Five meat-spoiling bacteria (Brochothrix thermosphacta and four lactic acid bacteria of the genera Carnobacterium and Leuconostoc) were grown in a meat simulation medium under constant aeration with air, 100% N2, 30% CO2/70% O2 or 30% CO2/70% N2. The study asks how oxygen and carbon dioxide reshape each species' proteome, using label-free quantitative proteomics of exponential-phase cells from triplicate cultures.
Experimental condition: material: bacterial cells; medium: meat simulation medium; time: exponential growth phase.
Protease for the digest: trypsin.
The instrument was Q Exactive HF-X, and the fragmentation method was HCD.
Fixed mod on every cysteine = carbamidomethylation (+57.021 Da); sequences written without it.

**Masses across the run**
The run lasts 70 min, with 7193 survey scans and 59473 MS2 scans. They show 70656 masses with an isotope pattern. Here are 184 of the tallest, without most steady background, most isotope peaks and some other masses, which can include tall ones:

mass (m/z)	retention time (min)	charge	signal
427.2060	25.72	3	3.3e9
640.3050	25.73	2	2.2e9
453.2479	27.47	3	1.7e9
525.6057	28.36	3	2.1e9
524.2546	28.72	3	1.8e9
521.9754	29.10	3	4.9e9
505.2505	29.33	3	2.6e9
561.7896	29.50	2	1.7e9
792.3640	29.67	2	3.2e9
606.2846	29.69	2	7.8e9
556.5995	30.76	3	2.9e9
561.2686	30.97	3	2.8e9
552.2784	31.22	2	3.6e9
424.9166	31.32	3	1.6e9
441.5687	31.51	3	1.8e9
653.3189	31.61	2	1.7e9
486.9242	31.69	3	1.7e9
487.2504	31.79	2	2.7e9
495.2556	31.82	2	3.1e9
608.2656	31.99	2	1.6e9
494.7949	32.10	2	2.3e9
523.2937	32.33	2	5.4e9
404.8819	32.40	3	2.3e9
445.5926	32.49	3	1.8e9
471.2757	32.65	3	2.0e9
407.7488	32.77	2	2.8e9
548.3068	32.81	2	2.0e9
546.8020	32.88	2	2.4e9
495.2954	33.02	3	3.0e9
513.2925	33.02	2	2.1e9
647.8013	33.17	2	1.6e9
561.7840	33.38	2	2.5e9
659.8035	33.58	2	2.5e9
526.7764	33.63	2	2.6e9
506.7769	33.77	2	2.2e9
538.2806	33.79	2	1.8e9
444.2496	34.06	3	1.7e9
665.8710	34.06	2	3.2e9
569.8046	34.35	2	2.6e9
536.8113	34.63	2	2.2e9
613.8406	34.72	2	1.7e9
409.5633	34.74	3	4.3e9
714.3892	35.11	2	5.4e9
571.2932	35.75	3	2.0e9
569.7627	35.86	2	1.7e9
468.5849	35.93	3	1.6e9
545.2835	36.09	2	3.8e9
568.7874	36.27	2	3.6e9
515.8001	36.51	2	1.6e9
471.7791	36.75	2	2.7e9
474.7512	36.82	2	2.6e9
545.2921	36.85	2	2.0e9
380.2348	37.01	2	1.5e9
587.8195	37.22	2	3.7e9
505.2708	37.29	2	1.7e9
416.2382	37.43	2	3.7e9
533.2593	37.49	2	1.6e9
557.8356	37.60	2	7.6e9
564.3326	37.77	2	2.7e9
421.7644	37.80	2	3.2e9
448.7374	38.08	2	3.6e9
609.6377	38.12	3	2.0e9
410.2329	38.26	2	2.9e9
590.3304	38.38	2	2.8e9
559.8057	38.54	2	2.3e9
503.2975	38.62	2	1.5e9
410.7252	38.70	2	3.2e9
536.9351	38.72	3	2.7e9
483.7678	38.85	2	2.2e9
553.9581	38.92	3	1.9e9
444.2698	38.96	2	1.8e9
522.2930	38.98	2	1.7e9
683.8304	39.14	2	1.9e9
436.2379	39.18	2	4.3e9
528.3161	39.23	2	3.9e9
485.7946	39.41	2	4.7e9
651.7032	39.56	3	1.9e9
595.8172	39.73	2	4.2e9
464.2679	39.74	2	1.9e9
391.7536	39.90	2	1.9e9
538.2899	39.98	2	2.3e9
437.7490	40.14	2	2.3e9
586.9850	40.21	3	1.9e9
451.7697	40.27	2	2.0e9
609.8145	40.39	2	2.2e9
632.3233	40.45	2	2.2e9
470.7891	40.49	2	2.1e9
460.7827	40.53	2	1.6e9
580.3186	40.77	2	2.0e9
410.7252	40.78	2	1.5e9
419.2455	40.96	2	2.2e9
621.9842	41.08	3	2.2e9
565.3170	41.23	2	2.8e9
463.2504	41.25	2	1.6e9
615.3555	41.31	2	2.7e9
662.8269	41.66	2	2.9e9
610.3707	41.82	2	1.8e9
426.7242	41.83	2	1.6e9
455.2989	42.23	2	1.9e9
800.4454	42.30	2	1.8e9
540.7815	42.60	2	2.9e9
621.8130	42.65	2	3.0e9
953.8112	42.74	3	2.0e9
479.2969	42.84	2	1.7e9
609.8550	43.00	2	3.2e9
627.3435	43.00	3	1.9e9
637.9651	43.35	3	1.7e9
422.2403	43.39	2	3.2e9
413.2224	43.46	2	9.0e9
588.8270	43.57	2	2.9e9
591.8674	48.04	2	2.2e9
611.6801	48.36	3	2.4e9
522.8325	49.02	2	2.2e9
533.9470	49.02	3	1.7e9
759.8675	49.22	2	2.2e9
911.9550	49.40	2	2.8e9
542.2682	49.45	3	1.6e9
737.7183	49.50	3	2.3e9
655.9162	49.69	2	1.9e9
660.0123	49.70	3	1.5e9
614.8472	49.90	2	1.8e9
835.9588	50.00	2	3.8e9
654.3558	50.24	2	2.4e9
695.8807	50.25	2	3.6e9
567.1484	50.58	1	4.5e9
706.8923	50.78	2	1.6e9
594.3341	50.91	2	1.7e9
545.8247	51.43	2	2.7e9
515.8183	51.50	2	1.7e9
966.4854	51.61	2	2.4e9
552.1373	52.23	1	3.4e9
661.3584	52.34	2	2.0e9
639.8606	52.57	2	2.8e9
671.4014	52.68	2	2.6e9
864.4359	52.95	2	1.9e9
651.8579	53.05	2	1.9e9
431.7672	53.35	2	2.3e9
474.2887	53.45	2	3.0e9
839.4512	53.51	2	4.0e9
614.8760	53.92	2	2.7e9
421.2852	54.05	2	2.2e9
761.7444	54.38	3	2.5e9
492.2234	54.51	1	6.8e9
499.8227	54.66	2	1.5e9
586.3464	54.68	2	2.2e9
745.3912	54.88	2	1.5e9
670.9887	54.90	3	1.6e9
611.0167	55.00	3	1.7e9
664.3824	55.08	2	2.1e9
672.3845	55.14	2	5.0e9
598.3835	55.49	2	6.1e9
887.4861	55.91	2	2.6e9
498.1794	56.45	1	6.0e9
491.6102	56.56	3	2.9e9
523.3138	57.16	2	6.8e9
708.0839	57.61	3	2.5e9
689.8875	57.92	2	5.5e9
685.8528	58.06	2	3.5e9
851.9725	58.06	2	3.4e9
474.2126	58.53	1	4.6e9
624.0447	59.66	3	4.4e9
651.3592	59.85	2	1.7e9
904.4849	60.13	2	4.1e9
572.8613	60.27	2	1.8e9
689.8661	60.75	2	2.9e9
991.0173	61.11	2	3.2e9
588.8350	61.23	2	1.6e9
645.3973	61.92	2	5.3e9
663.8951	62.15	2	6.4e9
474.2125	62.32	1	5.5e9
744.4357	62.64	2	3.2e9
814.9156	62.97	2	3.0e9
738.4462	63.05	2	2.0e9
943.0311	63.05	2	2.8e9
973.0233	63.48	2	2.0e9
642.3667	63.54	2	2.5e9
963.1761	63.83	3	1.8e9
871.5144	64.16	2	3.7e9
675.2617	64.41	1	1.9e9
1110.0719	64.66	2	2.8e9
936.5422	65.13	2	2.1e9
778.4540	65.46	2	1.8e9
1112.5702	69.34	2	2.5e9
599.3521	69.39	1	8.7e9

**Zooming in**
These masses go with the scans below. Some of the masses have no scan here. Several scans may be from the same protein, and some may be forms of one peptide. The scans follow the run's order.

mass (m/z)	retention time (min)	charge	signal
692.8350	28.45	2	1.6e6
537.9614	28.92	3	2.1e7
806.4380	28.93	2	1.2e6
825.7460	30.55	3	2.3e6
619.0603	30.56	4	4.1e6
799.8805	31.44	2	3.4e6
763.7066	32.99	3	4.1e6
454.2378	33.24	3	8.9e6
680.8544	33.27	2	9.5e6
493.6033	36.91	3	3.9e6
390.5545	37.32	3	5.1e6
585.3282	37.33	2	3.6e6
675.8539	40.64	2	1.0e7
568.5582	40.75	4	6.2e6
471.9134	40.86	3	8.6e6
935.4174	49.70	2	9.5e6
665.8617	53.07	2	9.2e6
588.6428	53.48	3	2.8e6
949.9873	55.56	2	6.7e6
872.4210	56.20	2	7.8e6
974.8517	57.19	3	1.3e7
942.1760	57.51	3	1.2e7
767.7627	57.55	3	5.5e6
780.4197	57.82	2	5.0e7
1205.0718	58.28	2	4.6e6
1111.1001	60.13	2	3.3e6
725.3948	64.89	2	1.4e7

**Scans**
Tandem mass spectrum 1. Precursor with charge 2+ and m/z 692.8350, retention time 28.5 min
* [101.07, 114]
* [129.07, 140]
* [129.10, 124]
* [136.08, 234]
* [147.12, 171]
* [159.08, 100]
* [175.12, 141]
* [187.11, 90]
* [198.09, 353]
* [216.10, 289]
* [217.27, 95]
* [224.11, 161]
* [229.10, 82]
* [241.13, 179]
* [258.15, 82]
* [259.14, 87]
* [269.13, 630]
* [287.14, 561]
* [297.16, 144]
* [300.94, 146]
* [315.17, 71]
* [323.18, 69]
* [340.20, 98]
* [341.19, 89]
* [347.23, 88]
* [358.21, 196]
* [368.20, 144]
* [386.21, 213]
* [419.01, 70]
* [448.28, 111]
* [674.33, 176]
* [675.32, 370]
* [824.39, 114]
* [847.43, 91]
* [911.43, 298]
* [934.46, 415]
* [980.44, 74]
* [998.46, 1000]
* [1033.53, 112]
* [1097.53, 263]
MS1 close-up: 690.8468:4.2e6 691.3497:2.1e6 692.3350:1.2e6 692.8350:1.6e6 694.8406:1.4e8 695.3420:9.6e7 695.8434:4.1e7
Likeliest peptide: GASAVSSNM[+15.9949]DTSLK selected as M+1
Match confidence: very strong
Marked peaks:
a2: 101.07
b2: 129.07
y1-H2O: 129.10
y1: 147.12
internal AS: 159.08
internal VS: 187.11
b3-H2O: 198.09
b3: 216.10
internal SAV: 258.15
a4: 259.14
b4-H2O: 269.13
b4: 287.14
y3: 347.23
a5: 358.21
b5-H2O: 368.20
b5: 386.21
y4: 448.28
y7: 824.39
y8-CH4SO: 847.43
y8: 911.43
y9-CH4SO: 934.46
y9: 998.46
y10-CH4SO: 1033.53
y10: 1097.53

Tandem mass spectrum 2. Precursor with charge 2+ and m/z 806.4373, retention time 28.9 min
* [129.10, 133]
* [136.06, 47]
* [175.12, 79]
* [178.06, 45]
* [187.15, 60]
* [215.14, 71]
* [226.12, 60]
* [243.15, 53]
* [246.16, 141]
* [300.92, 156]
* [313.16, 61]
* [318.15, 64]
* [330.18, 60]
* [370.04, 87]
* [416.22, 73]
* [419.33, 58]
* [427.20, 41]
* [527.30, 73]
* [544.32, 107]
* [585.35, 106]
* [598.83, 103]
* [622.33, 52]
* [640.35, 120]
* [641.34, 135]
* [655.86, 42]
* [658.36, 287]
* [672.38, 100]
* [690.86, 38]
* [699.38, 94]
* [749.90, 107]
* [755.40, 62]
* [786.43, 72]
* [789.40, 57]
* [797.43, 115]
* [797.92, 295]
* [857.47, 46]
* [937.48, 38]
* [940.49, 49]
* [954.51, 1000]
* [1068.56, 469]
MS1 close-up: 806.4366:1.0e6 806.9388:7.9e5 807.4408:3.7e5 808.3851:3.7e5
Likeliest peptide: LTSNKNPANSPIEAR
Match confidence: very strong
Marked peaks:
y1: 175.12
a2: 187.15
b2: 215.14
internal NK: 243.15
y2: 246.16
internal SNK: 330.18
b4: 416.22
b5-NH3: 527.30
b5: 544.32
y5: 585.35
y11++: 598.83
b6-H2O: 640.35
b6-NH3: 641.34
y12++: 655.86
b6: 658.36
y6: 672.38
y13-NH3++: 690.86
y13++: 699.38
y14++: 749.90
y7: 786.43
precursor-H2O++: 797.43
precursor-NH3++: 797.92
y8: 857.47
y9-NH3: 937.48
b9: 940.49
y9: 954.51
y10: 1068.56

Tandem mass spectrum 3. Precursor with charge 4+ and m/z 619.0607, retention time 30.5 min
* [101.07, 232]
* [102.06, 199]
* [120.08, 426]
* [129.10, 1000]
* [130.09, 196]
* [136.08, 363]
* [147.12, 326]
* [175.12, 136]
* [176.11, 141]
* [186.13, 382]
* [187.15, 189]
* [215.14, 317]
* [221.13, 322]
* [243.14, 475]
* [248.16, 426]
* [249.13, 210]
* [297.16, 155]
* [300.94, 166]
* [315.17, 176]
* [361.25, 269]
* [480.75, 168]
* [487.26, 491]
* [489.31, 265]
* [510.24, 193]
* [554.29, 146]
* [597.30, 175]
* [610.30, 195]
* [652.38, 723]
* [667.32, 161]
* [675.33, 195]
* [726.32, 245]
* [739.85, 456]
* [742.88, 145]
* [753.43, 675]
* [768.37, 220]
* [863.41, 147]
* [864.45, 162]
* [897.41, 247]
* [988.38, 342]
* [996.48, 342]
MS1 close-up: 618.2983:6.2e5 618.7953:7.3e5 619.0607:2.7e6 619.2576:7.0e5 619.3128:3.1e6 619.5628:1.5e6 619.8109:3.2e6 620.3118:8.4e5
Likeliest peptide: GKETAPYKENSSGENQTYQLTK
Match confidence: strong
Marked peaks:
imm(Q): 101.07
imm(E): 102.06
y1-H2O: 129.10
y1-NH3: 130.09
imm(Y): 136.08
y1: 147.12
b2: 186.13
internal LT-CO: 187.15
internal LT: 215.14
y2: 248.16
b3-H2O: 297.16
b3: 315.17
y3: 361.25
b5: 487.26
y4: 489.31
y5: 652.38
b13++: 675.33
b14++: 739.85
y6: 753.43
Likely interfering peptide: IEVETQSTM[+15.9949]GK/2 at m/z 619.81, with b2 243.14, y6 667.32, y7 768.37, y8 897.41, y9 996.48

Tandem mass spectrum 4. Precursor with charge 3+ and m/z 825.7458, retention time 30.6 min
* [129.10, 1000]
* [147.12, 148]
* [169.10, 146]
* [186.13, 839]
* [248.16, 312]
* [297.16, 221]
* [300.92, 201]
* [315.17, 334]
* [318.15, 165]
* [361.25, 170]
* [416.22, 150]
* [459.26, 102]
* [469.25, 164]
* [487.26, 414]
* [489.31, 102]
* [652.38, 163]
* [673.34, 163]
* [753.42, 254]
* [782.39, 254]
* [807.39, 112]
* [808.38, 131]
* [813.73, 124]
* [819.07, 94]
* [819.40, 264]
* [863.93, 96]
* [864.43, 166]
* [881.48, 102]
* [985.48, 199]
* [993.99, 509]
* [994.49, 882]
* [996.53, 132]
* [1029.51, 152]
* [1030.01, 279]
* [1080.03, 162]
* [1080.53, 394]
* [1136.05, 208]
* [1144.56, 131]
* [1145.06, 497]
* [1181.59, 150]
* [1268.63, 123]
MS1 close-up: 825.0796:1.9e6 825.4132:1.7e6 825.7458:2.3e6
Likeliest peptide: GKETAPYKENSSGENQTYQLTK selected as M+2
Match confidence: very strong
Marked peaks:
y1-H2O: 129.10
y1: 147.12
b2-NH3: 169.10
b2: 186.13
y2: 248.16
b3-H2O: 297.16
b3: 315.17
y3: 361.25
b4: 416.22
a5: 459.26
b5-H2O: 469.25
b5: 487.26
y4: 489.31
y5: 652.38
y6: 753.42
precursor-H2O+++: 819.07
precursor-NH3+++: 819.40
y15++: 863.93
y15++ isotope: 864.43
y7: 881.48
y17-NH3++: 985.48
y17++: 993.99
y17++ isotope: 994.49
y18++: 1029.51
y18++ isotope: 1030.01
y19++: 1080.03
y19++ isotope: 1080.53
y20-NH3++: 1136.05
y20++: 1144.56
y20++ isotope: 1145.06
y10: 1181.59
y11: 1268.63

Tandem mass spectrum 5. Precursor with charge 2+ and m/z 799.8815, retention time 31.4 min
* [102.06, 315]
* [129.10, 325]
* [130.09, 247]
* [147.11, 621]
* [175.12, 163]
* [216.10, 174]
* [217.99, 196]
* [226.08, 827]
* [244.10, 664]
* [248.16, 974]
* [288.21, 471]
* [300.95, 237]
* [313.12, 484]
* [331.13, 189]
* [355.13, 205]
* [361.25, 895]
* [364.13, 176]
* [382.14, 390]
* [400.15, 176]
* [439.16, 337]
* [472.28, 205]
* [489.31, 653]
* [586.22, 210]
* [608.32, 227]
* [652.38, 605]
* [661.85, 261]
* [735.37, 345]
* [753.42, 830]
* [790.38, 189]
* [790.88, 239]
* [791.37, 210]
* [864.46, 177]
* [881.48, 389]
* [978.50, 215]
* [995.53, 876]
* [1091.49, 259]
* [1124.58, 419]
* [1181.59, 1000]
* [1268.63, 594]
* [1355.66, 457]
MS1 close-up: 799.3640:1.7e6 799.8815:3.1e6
Relative to scan 3, the neutral mass is about 874.47 Da lighter. The peaks in common include scan 3's y1, y2, y3, y4, y5 and y6.
Likeliest peptide: ENSSGENQTYQLTK
Match confidence: very strong
Marked peaks:
a1: 102.06
y1-H2O: 129.10
y1-NH3: 130.09
y1: 147.11
a2: 216.10
b2-H2O: 226.08
b2: 244.10
y2: 248.16
b3-H2O: 313.12
b3: 331.13
y3: 361.25
b4-H2O: 400.15
y4-NH3: 472.28
y4: 489.31
b6-H2O: 586.22
y5: 652.38
y6: 753.42
precursor-H2O++: 790.88
precursor-NH3++: 791.37
y7-NH3: 864.46
y7: 881.48
y8-NH3: 978.50
y8: 995.53
y9: 1124.58
y10: 1181.59
y11: 1268.63
y12: 1355.66

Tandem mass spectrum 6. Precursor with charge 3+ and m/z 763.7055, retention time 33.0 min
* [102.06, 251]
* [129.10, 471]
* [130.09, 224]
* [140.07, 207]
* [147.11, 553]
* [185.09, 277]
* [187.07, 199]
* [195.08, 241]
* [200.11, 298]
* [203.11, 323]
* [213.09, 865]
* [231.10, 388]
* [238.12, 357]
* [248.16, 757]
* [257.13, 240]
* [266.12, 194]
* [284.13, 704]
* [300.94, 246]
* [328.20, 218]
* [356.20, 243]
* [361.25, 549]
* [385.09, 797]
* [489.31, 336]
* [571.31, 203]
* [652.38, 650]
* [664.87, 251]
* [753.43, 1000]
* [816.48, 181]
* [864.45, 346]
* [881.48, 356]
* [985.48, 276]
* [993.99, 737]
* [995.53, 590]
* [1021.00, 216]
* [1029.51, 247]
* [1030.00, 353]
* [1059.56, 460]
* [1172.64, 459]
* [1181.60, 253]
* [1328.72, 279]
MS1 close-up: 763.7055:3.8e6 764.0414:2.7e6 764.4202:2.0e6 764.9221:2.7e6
Likeliest peptide: ETAPYKENSSGENQTYQLTK selected as M+1
Match confidence: very strong
Marked peaks:
a1: 102.06
y1-H2O: 129.10
y1-NH3: 130.09
y1: 147.11
internal GE: 187.07
a2: 203.11
b2-H2O: 213.09
b2: 231.10
y2: 248.16
b3-H2O: 284.13
y3: 361.25
y4: 489.31
y5: 652.38
y6: 753.43
y7-NH3: 864.45
y7: 881.48
y17-NH3++: 985.48
y17++: 993.99
y8: 995.53
y18-NH3++: 1021.00
y18++: 1029.51
y18++ isotope: 1030.00
y10: 1181.60

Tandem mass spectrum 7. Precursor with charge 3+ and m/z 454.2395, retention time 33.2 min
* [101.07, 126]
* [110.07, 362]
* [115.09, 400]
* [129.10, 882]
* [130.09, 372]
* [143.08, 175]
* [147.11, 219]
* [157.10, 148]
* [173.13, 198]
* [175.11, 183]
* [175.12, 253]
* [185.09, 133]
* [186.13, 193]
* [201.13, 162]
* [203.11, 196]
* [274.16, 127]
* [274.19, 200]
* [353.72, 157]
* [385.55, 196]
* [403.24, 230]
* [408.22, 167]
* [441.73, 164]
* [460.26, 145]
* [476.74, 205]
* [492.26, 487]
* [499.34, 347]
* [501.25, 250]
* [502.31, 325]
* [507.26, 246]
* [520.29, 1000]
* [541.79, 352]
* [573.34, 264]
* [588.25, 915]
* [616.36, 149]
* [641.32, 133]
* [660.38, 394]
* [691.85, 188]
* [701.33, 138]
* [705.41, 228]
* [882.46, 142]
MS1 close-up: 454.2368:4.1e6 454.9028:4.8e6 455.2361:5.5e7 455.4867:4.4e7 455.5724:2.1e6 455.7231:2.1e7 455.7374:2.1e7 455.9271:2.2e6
Likeliest peptide: RNDSDISAVEVR
Match confidence: very strong
Marked peaks:
y1: 175.12
y2: 274.19
y3: 403.24
y4: 502.31
y5: 573.34
b5: 588.25
y6: 660.38
b6: 701.33

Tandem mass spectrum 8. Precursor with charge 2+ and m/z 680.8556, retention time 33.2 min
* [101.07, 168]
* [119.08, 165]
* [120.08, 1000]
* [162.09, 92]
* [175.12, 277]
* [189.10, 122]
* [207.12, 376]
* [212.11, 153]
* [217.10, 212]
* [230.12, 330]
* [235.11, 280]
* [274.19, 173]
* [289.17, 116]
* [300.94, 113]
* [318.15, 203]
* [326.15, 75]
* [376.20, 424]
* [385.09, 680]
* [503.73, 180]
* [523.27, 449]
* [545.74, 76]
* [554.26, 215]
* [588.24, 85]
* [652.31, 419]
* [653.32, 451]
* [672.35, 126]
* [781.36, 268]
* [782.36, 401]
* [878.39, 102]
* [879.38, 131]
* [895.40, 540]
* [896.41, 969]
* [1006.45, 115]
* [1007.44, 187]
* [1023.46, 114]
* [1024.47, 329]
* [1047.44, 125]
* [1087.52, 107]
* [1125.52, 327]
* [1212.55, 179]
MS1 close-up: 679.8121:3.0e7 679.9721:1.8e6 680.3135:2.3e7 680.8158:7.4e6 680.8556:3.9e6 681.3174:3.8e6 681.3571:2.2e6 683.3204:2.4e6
The same neutral mass as scan 7, in a different charge state and at about the same time. The peaks in common include that scan's b5, y1 and y2.
Likeliest peptide: RNDSDISAVEVR
Match confidence: strong
Marked peaks:
y1: 175.12
y2: 274.19
b5: 588.24
b10: 1087.52

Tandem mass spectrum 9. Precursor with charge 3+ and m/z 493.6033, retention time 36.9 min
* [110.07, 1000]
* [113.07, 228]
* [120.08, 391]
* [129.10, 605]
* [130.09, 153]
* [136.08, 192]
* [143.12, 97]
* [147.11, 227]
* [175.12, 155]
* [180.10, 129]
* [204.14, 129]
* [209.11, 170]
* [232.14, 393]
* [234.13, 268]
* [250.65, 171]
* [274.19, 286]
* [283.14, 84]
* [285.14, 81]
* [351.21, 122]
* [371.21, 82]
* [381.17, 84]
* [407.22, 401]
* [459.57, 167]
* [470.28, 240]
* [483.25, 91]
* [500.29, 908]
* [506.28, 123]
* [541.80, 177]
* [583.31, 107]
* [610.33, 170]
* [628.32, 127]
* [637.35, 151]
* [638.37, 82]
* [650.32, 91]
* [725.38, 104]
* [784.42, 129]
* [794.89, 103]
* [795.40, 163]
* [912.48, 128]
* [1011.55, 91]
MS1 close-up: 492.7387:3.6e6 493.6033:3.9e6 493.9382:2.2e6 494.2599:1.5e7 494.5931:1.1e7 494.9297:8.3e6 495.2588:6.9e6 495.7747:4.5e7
Likeliest peptide: KNQVPANVNYFGK
Match confidence: very strong
Marked peaks:
b2-H2O++: 113.07
imm(F): 120.08
y1-H2O: 129.10
y1-NH3: 130.09
imm(Y): 136.08
y1: 147.11
y2: 204.14
internal PAN: 283.14
y3: 351.21
b3: 371.21
b4: 470.28
y5: 628.32
b6: 638.37
Likely interfering peptide: NFHAVQFHPEVR/3 at m/z 494.26, with y1 175.12, y2 274.19, y4 500.29, y5 637.35, y6 784.42, y7 912.48, y8 1011.55

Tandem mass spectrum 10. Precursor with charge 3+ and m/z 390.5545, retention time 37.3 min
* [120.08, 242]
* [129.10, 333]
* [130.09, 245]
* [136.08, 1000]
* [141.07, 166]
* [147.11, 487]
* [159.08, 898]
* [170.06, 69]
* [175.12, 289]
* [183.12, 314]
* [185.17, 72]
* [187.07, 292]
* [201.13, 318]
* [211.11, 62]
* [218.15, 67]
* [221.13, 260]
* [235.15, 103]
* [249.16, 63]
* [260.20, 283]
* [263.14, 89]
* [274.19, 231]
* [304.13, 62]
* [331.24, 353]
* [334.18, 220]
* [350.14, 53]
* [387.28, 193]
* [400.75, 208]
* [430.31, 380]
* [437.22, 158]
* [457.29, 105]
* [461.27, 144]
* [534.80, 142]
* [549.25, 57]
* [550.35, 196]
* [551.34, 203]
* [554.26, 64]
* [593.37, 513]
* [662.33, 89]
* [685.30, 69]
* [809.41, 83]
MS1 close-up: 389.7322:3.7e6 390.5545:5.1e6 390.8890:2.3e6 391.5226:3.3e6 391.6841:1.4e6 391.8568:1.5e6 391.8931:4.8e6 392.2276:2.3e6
Likeliest peptide: TFDRNYIIK
Match confidence: very strong
Marked peaks:
imm(F): 120.08
y1-NH3: 130.09
imm(Y): 136.08
y1: 147.11
a2: 221.13
y2: 260.20
y7++: 461.27
y8++: 534.80

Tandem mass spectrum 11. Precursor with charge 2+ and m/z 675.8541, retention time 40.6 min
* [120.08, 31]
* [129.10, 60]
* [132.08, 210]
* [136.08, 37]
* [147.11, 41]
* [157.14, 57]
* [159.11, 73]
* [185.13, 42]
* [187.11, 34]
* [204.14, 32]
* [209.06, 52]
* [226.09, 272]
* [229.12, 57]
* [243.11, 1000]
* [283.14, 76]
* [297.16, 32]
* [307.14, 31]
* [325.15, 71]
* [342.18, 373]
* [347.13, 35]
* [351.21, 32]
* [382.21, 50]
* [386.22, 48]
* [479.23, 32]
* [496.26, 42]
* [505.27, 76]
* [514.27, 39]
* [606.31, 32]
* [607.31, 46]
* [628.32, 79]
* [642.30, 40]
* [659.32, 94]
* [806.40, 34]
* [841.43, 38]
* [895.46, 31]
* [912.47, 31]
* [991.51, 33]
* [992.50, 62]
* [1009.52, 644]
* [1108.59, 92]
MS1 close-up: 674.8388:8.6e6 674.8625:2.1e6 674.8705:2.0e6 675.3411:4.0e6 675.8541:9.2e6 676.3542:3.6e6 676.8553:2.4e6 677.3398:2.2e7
Relative to scan 9, the neutral mass is about 128.09 Da lighter. Shared peaks include scan 9's y1, y2, y3 and y5. Shifted by that mass: scan 9's b3 to 243.11 (b2 here), b4 to 342.18 (b3 here).
Likeliest peptide: NQVPANVNYFGK
Match confidence: very strong
Marked peaks:
imm(F): 120.08
y1-H2O: 129.10
imm(Y): 136.08
y1: 147.11
y2-NH3: 187.11
y2: 204.14
b2-NH3: 226.09
b2: 243.11
internal PAN: 283.14
b3-NH3: 325.15
b3: 342.18
y3: 351.21
internal VPAN: 382.21
y4-H2O: 496.26
y9++: 505.27
y4: 514.27
b6-H2O: 606.31
y5: 628.32
internal PANVNY: 659.32
y7: 841.43
y8: 912.47
y9-NH3: 992.50
y9: 1009.52
y10: 1108.59

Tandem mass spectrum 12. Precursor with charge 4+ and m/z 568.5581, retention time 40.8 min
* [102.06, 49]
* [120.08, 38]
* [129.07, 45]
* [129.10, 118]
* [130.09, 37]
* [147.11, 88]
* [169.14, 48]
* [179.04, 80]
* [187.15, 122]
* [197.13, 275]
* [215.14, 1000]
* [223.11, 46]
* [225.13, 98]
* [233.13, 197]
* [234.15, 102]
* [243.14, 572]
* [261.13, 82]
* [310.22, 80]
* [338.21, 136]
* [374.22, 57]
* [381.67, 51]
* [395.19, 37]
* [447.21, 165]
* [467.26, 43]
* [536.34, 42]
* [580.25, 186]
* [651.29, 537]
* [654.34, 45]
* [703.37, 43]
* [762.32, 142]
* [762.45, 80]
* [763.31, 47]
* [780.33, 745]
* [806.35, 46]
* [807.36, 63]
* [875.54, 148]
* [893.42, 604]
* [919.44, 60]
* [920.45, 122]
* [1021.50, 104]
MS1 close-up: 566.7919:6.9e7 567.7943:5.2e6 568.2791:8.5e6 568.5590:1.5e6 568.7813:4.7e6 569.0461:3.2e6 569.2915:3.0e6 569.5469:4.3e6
Likeliest peptide: no reliable match

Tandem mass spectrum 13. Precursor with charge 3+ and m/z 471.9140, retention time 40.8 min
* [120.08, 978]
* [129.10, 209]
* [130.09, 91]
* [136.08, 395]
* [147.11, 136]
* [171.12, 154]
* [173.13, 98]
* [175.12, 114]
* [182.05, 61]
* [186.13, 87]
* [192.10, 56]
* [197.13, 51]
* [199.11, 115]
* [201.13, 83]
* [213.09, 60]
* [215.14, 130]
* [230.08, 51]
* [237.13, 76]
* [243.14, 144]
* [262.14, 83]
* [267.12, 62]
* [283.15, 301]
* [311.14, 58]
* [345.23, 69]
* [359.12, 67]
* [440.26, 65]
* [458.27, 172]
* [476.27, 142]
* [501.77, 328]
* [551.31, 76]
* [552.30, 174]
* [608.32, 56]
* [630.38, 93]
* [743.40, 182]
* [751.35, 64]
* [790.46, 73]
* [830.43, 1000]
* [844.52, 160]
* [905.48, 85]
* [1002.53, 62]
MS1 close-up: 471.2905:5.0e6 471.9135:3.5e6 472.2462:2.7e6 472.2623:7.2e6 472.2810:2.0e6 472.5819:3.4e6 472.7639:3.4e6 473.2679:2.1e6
Likeliest peptide: FYTPDGFKPVDK
Match confidence: very strong
Marked peaks:
imm(F): 120.08
y1-H2O: 129.10
y1-NH3: 130.09
imm(Y): 136.08
y1: 147.11
internal TP-CO: 171.12
internal PV: 197.13
internal TP: 199.11
internal PD: 213.09
y2: 262.14
a2: 283.15
b2: 311.14
y4-H2O: 440.26
y4: 458.27
y9++: 501.77
y10++: 552.30
y7: 790.46
y8: 905.48
y9: 1002.53

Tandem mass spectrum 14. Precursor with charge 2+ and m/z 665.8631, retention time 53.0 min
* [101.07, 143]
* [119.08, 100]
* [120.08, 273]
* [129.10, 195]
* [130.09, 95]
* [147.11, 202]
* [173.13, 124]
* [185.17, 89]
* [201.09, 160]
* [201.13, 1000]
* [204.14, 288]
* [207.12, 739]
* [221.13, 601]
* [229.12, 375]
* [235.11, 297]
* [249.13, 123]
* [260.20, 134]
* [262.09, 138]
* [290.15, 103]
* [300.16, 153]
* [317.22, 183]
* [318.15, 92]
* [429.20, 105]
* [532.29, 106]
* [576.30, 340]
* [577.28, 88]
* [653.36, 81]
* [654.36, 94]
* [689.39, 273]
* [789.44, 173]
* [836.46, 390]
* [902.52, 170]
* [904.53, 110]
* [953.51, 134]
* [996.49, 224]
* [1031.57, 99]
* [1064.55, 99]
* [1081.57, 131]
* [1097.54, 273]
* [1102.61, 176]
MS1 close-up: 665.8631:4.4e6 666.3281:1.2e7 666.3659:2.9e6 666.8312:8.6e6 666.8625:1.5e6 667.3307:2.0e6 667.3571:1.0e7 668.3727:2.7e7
Likeliest peptide: DIAELNQMVIGK
Match confidence: very strong
Marked peaks:
imm(Q): 101.07
y1-H2O: 129.10
y1-NH3: 130.09
y1: 147.11
a2: 201.13
y2: 204.14
b2: 229.12
b3: 300.16
y3: 317.22
b4: 429.20
y7: 789.44
y8: 902.52
b9-H2O: 996.49
y9: 1031.57
y10: 1102.61
Likely interfering peptide: SFTCFLSNDLK/2 at m/z 666.33, with b2 235.11, y2 260.20, y5 576.30, y6 689.39, y7 836.46, y9 1097.54

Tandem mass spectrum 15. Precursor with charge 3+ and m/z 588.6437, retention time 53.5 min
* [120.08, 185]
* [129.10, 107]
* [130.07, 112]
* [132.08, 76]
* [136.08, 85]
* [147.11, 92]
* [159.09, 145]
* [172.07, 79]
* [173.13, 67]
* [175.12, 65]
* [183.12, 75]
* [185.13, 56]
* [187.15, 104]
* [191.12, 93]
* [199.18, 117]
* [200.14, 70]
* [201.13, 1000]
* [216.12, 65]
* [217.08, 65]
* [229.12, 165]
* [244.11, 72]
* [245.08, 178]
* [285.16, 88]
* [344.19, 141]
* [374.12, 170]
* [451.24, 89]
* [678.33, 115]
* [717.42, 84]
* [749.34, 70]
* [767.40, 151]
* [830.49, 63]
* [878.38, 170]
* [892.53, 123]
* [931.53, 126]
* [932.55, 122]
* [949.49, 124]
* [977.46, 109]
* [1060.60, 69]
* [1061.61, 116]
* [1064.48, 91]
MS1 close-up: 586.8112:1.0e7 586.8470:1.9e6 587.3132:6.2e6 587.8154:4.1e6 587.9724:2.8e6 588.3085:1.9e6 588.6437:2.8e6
Likeliest peptide: not identified

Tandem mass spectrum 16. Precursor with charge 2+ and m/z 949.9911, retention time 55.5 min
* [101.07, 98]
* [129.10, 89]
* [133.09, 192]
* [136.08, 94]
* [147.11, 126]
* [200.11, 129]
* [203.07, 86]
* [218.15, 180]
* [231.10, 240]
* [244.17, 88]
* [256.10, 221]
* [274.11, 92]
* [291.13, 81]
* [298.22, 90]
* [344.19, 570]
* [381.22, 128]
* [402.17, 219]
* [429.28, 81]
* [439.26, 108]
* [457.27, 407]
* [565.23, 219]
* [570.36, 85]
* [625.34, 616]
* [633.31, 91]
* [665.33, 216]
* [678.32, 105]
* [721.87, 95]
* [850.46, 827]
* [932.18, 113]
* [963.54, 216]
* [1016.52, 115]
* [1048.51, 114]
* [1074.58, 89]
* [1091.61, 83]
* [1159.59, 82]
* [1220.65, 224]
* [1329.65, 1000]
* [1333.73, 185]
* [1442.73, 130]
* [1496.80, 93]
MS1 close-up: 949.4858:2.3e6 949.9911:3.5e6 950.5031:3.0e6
Likeliest peptide: DSAQYLEQLPQPFYAK selected as M+1
Match confidence: very strong
Marked peaks:
imm(Q): 101.07
y1-H2O: 129.10
imm(Y): 136.08
y1: 147.11
internal AQ: 200.11
b2: 203.07
y2: 218.15
b3-H2O: 256.10
b3: 274.11
y3: 381.22
b4: 402.17
b5: 565.23
y5: 625.34
b6: 678.32
y7: 850.46
y8: 963.54
b9: 1048.51
y9-NH3: 1074.58
y9: 1091.61
y10: 1220.65
y11: 1333.73
y12: 1496.80

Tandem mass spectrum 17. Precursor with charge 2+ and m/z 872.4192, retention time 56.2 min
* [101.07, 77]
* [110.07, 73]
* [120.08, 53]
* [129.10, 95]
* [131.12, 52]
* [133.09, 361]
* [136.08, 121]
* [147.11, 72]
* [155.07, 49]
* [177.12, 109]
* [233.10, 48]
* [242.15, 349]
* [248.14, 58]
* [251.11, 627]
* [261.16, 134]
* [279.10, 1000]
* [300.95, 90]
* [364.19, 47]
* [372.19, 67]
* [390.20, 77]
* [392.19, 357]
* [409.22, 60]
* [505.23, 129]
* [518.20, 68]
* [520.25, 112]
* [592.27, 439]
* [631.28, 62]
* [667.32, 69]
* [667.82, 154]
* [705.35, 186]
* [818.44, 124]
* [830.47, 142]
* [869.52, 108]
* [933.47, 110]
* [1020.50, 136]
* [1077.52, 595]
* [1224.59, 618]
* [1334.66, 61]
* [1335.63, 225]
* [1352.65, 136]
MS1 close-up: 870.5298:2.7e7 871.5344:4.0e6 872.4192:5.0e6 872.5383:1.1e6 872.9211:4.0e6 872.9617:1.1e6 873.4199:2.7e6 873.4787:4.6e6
Likeliest peptide: DYIQFGSDLLSDENK
Match confidence: very strong
Marked peaks:
imm(Q): 101.07
imm(F): 120.08
y1-H2O: 129.10
imm(Y): 136.08
y1: 147.11
internal IQ: 242.15
a2: 251.11
y2: 261.16
b2: 279.10
a3: 364.19
y3-H2O: 372.19
y3: 390.20
b3: 392.19
y4: 505.23
b4: 520.25
y5: 592.27
b5: 667.32
y12-H2O++: 667.82
y6: 705.35
y7: 818.44
y8: 933.47
y9: 1020.50
y10: 1077.52
y11: 1224.59
y12-NH3: 1335.63
y12: 1352.65

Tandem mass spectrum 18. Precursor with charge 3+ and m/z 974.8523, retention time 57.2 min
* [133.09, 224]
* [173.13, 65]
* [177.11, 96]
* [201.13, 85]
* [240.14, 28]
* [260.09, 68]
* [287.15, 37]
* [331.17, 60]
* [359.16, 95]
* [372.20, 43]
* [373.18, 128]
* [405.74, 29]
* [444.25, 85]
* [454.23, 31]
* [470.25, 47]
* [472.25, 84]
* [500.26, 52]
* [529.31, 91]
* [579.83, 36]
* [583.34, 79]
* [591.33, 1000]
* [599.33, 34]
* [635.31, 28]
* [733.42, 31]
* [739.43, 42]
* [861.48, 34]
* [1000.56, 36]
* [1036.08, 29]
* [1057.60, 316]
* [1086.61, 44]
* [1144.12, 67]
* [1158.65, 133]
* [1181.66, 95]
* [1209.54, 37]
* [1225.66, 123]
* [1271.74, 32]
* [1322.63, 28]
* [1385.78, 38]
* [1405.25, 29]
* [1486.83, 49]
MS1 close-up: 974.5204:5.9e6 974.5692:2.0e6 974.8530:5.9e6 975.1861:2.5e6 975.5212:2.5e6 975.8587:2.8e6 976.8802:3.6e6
Likeliest peptide: LSGDVYDTATGELLTNLTPVQTDELKK selected as M+1
Match confidence: very strong
Marked peaks:
a2: 173.13
b2: 201.13
b3-H2O: 240.14
internal SGD: 260.09
internal TATG: 331.17
internal SGDV: 359.16
b4: 373.18
a5: 444.25
b5-H2O: 454.23
b5: 472.25
y9++: 529.31
y10++: 579.83
b6: 635.31
y6: 733.42
y7: 861.48
y18++: 1000.56
y19++: 1036.08
y9: 1057.60
y20++: 1086.61
y21++: 1144.12
y10: 1158.65
b12: 1209.54
y22++: 1225.66
y11: 1271.74
b13: 1322.63
y12: 1385.78
y13: 1486.83

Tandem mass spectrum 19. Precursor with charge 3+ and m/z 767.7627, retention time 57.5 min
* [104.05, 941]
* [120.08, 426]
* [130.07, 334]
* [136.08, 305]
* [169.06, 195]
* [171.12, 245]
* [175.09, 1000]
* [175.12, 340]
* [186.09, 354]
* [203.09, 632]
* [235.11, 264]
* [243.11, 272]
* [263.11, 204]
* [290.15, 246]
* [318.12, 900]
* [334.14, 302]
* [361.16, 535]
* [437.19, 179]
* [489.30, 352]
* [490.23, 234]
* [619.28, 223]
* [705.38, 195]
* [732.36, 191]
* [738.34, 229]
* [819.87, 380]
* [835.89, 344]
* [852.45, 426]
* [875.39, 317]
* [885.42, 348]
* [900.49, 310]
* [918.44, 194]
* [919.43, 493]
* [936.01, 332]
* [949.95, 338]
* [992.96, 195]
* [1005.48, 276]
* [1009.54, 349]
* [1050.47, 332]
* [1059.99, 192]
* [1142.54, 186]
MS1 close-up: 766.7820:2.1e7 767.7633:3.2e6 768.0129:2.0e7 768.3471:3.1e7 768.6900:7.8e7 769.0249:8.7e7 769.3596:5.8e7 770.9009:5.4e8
Likeliest peptide: VAIFAGNLSLAEMDRPQLLSR
Match confidence: strong
Marked peaks:
imm(M): 104.05
imm(F): 120.08
b2: 171.12
y1: 175.12
internal AGN: 243.11
y16++: 900.49
y17++: 936.01
y18++: 1009.54

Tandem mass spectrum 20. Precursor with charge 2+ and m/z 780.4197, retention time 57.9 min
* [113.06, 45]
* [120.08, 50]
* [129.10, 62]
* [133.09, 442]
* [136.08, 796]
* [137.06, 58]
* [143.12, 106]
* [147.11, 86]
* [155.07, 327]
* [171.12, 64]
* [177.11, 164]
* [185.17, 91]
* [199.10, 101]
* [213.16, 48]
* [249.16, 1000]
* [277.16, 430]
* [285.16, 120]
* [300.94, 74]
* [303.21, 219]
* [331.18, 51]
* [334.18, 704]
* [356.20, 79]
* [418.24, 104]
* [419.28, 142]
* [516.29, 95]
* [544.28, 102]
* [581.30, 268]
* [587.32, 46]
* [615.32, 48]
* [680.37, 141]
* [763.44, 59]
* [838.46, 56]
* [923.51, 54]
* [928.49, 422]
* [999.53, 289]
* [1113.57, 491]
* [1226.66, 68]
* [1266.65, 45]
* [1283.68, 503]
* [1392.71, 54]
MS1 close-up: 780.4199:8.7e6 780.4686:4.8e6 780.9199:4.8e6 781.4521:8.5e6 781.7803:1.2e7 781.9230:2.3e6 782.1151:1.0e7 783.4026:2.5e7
Likeliest peptide: YLGLNAFTVYDGVK
Match confidence: very strong
Marked peaks:
imm(F): 120.08
y1-H2O: 129.10
imm(Y): 136.08
internal LG-CO: 143.12
y1: 147.11
internal LG: 171.12
a2: 249.16
b2: 277.16
internal GLN: 285.16
y3: 303.21
b3: 334.18
internal GLNA: 356.20
y4: 418.24
b5-NH3: 544.28
y5: 581.30
b6-NH3: 615.32
y6: 680.37
y8: 928.49
y9: 999.53
y10: 1113.57
y11: 1226.66
y12-NH3: 1266.65
y12: 1283.68

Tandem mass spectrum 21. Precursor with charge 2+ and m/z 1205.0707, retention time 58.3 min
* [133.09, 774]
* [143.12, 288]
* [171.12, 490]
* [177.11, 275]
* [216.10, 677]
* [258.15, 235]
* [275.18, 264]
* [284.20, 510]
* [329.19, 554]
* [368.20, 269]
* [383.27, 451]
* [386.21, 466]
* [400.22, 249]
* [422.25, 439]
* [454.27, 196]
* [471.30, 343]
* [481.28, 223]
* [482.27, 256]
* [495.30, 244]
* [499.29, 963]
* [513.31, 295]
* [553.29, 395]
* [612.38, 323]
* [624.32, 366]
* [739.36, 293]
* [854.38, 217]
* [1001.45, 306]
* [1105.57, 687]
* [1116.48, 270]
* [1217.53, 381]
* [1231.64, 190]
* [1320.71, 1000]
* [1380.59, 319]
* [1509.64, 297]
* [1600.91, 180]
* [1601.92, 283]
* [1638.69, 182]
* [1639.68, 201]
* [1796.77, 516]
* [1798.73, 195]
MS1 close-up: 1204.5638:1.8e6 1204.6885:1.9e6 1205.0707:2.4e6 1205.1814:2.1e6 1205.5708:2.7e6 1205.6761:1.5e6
Likeliest peptide: AVSQLLGTEEYTDFDDAMFQK selected as M+1
Match confidence: very strong
Marked peaks:
a2: 143.12
b2: 171.12
internal SQ: 216.10
b3: 258.15
y2: 275.18
internal LLG: 284.20
internal SQL: 329.19
b4-H2O: 368.20
b4: 386.21
y3: 422.25
a5: 471.30
b5-H2O: 481.28
b5-NH3: 482.27
b5: 499.29
y4: 553.29
b6: 612.38
y5: 624.32
y6: 739.36
y7: 854.38
y8: 1001.45
y9: 1116.48
y10: 1217.53
y11: 1380.59
y12: 1509.64
y13: 1638.69
y15: 1796.77

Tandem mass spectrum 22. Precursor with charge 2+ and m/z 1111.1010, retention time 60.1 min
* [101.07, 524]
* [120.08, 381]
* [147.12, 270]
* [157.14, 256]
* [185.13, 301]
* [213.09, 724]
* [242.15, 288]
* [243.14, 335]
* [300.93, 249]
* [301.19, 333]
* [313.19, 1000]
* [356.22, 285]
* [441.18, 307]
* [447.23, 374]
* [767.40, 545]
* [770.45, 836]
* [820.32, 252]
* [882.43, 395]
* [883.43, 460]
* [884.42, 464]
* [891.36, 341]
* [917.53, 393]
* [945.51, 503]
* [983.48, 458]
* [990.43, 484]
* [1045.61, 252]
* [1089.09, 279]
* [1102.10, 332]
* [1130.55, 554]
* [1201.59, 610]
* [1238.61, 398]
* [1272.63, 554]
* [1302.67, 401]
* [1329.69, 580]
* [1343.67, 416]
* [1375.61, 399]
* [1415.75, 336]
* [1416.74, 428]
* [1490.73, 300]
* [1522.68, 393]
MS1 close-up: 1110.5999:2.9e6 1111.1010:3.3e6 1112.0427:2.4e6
Likeliest peptide: YLQTWLIEEVGNGQEVTLK selected as M+1
Match confidence: weak
Marked peaks:
y1: 147.12
y9: 945.51
y12: 1302.67
y13: 1415.75

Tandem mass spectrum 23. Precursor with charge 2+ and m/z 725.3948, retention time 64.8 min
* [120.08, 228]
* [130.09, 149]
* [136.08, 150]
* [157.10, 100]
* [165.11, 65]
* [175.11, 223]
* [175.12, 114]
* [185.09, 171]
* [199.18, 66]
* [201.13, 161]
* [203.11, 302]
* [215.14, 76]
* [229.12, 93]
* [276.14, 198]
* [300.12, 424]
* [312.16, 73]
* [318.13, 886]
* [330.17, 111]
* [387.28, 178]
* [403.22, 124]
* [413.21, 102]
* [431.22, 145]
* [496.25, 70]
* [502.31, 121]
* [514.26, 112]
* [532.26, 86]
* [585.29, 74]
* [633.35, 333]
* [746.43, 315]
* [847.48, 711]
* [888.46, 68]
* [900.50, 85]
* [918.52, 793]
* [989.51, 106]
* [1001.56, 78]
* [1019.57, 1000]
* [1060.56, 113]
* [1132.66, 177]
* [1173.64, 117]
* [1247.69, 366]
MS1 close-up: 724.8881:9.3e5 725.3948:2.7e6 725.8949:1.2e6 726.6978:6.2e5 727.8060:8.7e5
Likeliest peptide: TTDLTATIMDLVR
Match confidence: very strong
Marked peaks:
a2: 175.11
y1: 175.12
b2-H2O: 185.09
internal DL-CO: 201.13
b2: 203.11
internal LT: 215.14
internal DL: 229.12
b3-H2O: 300.12
internal TDL-H2O: 312.16
b3: 318.13
internal TDL: 330.17
y3: 387.28
a4: 403.22
b4-H2O: 413.21
b4: 431.22
b5-H2O: 514.26
b5: 532.26
b6-H2O: 585.29
y5: 633.35
y6: 746.43
y7: 847.48
y8-H2O: 900.50
y8: 918.52
y9-H2O: 1001.56
y9: 1019.57
y10: 1132.66
y11: 1247.69

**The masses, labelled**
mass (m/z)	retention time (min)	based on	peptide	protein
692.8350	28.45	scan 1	GASAVSSNM[+15.9949]DTSLK selected as M+1	Glycerol phosphate lipoteichoic acid synthase (A0A7Z8CY93)
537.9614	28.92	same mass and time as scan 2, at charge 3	LTSNKNPANSPIEAR	DUF2207 domain-containing protein (A0A7Z8CX30)
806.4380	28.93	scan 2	LTSNKNPANSPIEAR	DUF2207 domain-containing protein (A0A7Z8CX30)
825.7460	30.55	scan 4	GKETAPYKENSSGENQTYQLTK selected as M+2	DUF2207 domain-containing protein (A0A7Z8CX30)
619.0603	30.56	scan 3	GKETAPYKENSSGENQTYQLTK	DUF2207 domain-containing protein (A0A7Z8CX30)
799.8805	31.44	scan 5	ENSSGENQTYQLTK	DUF2207 domain-containing protein (A0A7Z8CX30)
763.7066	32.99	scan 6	ETAPYKENSSGENQTYQLTK selected as M+1	DUF2207 domain-containing protein (A0A7Z8CX30)
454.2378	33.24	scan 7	RNDSDISAVEVR	DUF2207 domain-containing protein (A0A7Z8CX30)
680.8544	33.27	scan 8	RNDSDISAVEVR	DUF2207 domain-containing protein (A0A7Z8CX30)
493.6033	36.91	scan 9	KNQVPANVNYFGK	Glycerol phosphate lipoteichoic acid synthase (A0A7Z8CY93)
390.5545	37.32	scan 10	TFDRNYIIK	Glycerol phosphate lipoteichoic acid synthase (A0A7Z8CY93)
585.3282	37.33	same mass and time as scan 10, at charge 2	TFDRNYIIK	Glycerol phosphate lipoteichoic acid synthase (A0A7Z8CY93)
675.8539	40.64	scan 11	NQVPANVNYFGK	Glycerol phosphate lipoteichoic acid synthase (A0A7Z8CY93)
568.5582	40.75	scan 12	not assigned	-
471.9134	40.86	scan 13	FYTPDGFKPVDK	Glycerol phosphate lipoteichoic acid synthase (A0A7Z8CY93)
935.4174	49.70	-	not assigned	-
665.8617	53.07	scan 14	DIAELNQMVIGK	DUF2207 domain-containing protein (A0A7Z8CX30)
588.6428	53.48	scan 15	not assigned	-
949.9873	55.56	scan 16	DSAQYLEQLPQPFYAK selected as M+1	Glycerol phosphate lipoteichoic acid synthase (A0A7Z8CY93)
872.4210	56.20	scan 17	DYIQFGSDLLSDENK	Glycerol phosphate lipoteichoic acid synthase (A0A7Z8CY93)
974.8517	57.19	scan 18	LSGDVYDTATGELLTNLTPVQTDELKK selected as M+1	Glycerol phosphate lipoteichoic acid synthase (A0A7Z8CY93)
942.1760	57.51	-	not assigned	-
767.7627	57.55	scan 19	VAIFAGNLSLAEMDRPQLLSR	Glycerol phosphate lipoteichoic acid synthase (A0A7Z8CY93)
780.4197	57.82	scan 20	YLGLNAFTVYDGVK	Glycerol phosphate lipoteichoic acid synthase (A0A7Z8CY93)
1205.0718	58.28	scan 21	AVSQLLGTEEYTDFDDAMFQK selected as M+1	Glycerol phosphate lipoteichoic acid synthase (A0A7Z8CY93)
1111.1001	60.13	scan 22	YLQTWLIEEVGNGQEVTLK selected as M+1 (uncertain)	DUF2207 domain-containing protein (A0A7Z8CX30), if the peptide is right
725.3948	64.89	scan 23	TTDLTATIMDLVR	DUF2207 domain-containing protein (A0A7Z8CX30)

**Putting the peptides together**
- Scans 1, 9, 10, 11, 13, 16, 17, 18, 19, 20 and 21: 11 peptides of Glycerol phosphate lipoteichoic acid synthase (CKN69_07970, A0A7Z8CY93). These scans cover residues 113-126, 172-215, 240-252, 402-417, 494-514, 552-566, 584-610 and 633-644 of its 688 residues.
- Scans 2, 3, 4, 5, 6, 7, 8, 14 and 23: 7 peptides of DUF2207 domain-containing protein (CKN69_09655, A0A7Z8CX30). These scans cover residues 72-83, 89-110, 145-156, 202-216 and 319-331 of its 624 residues. Scan 22 may belong here too.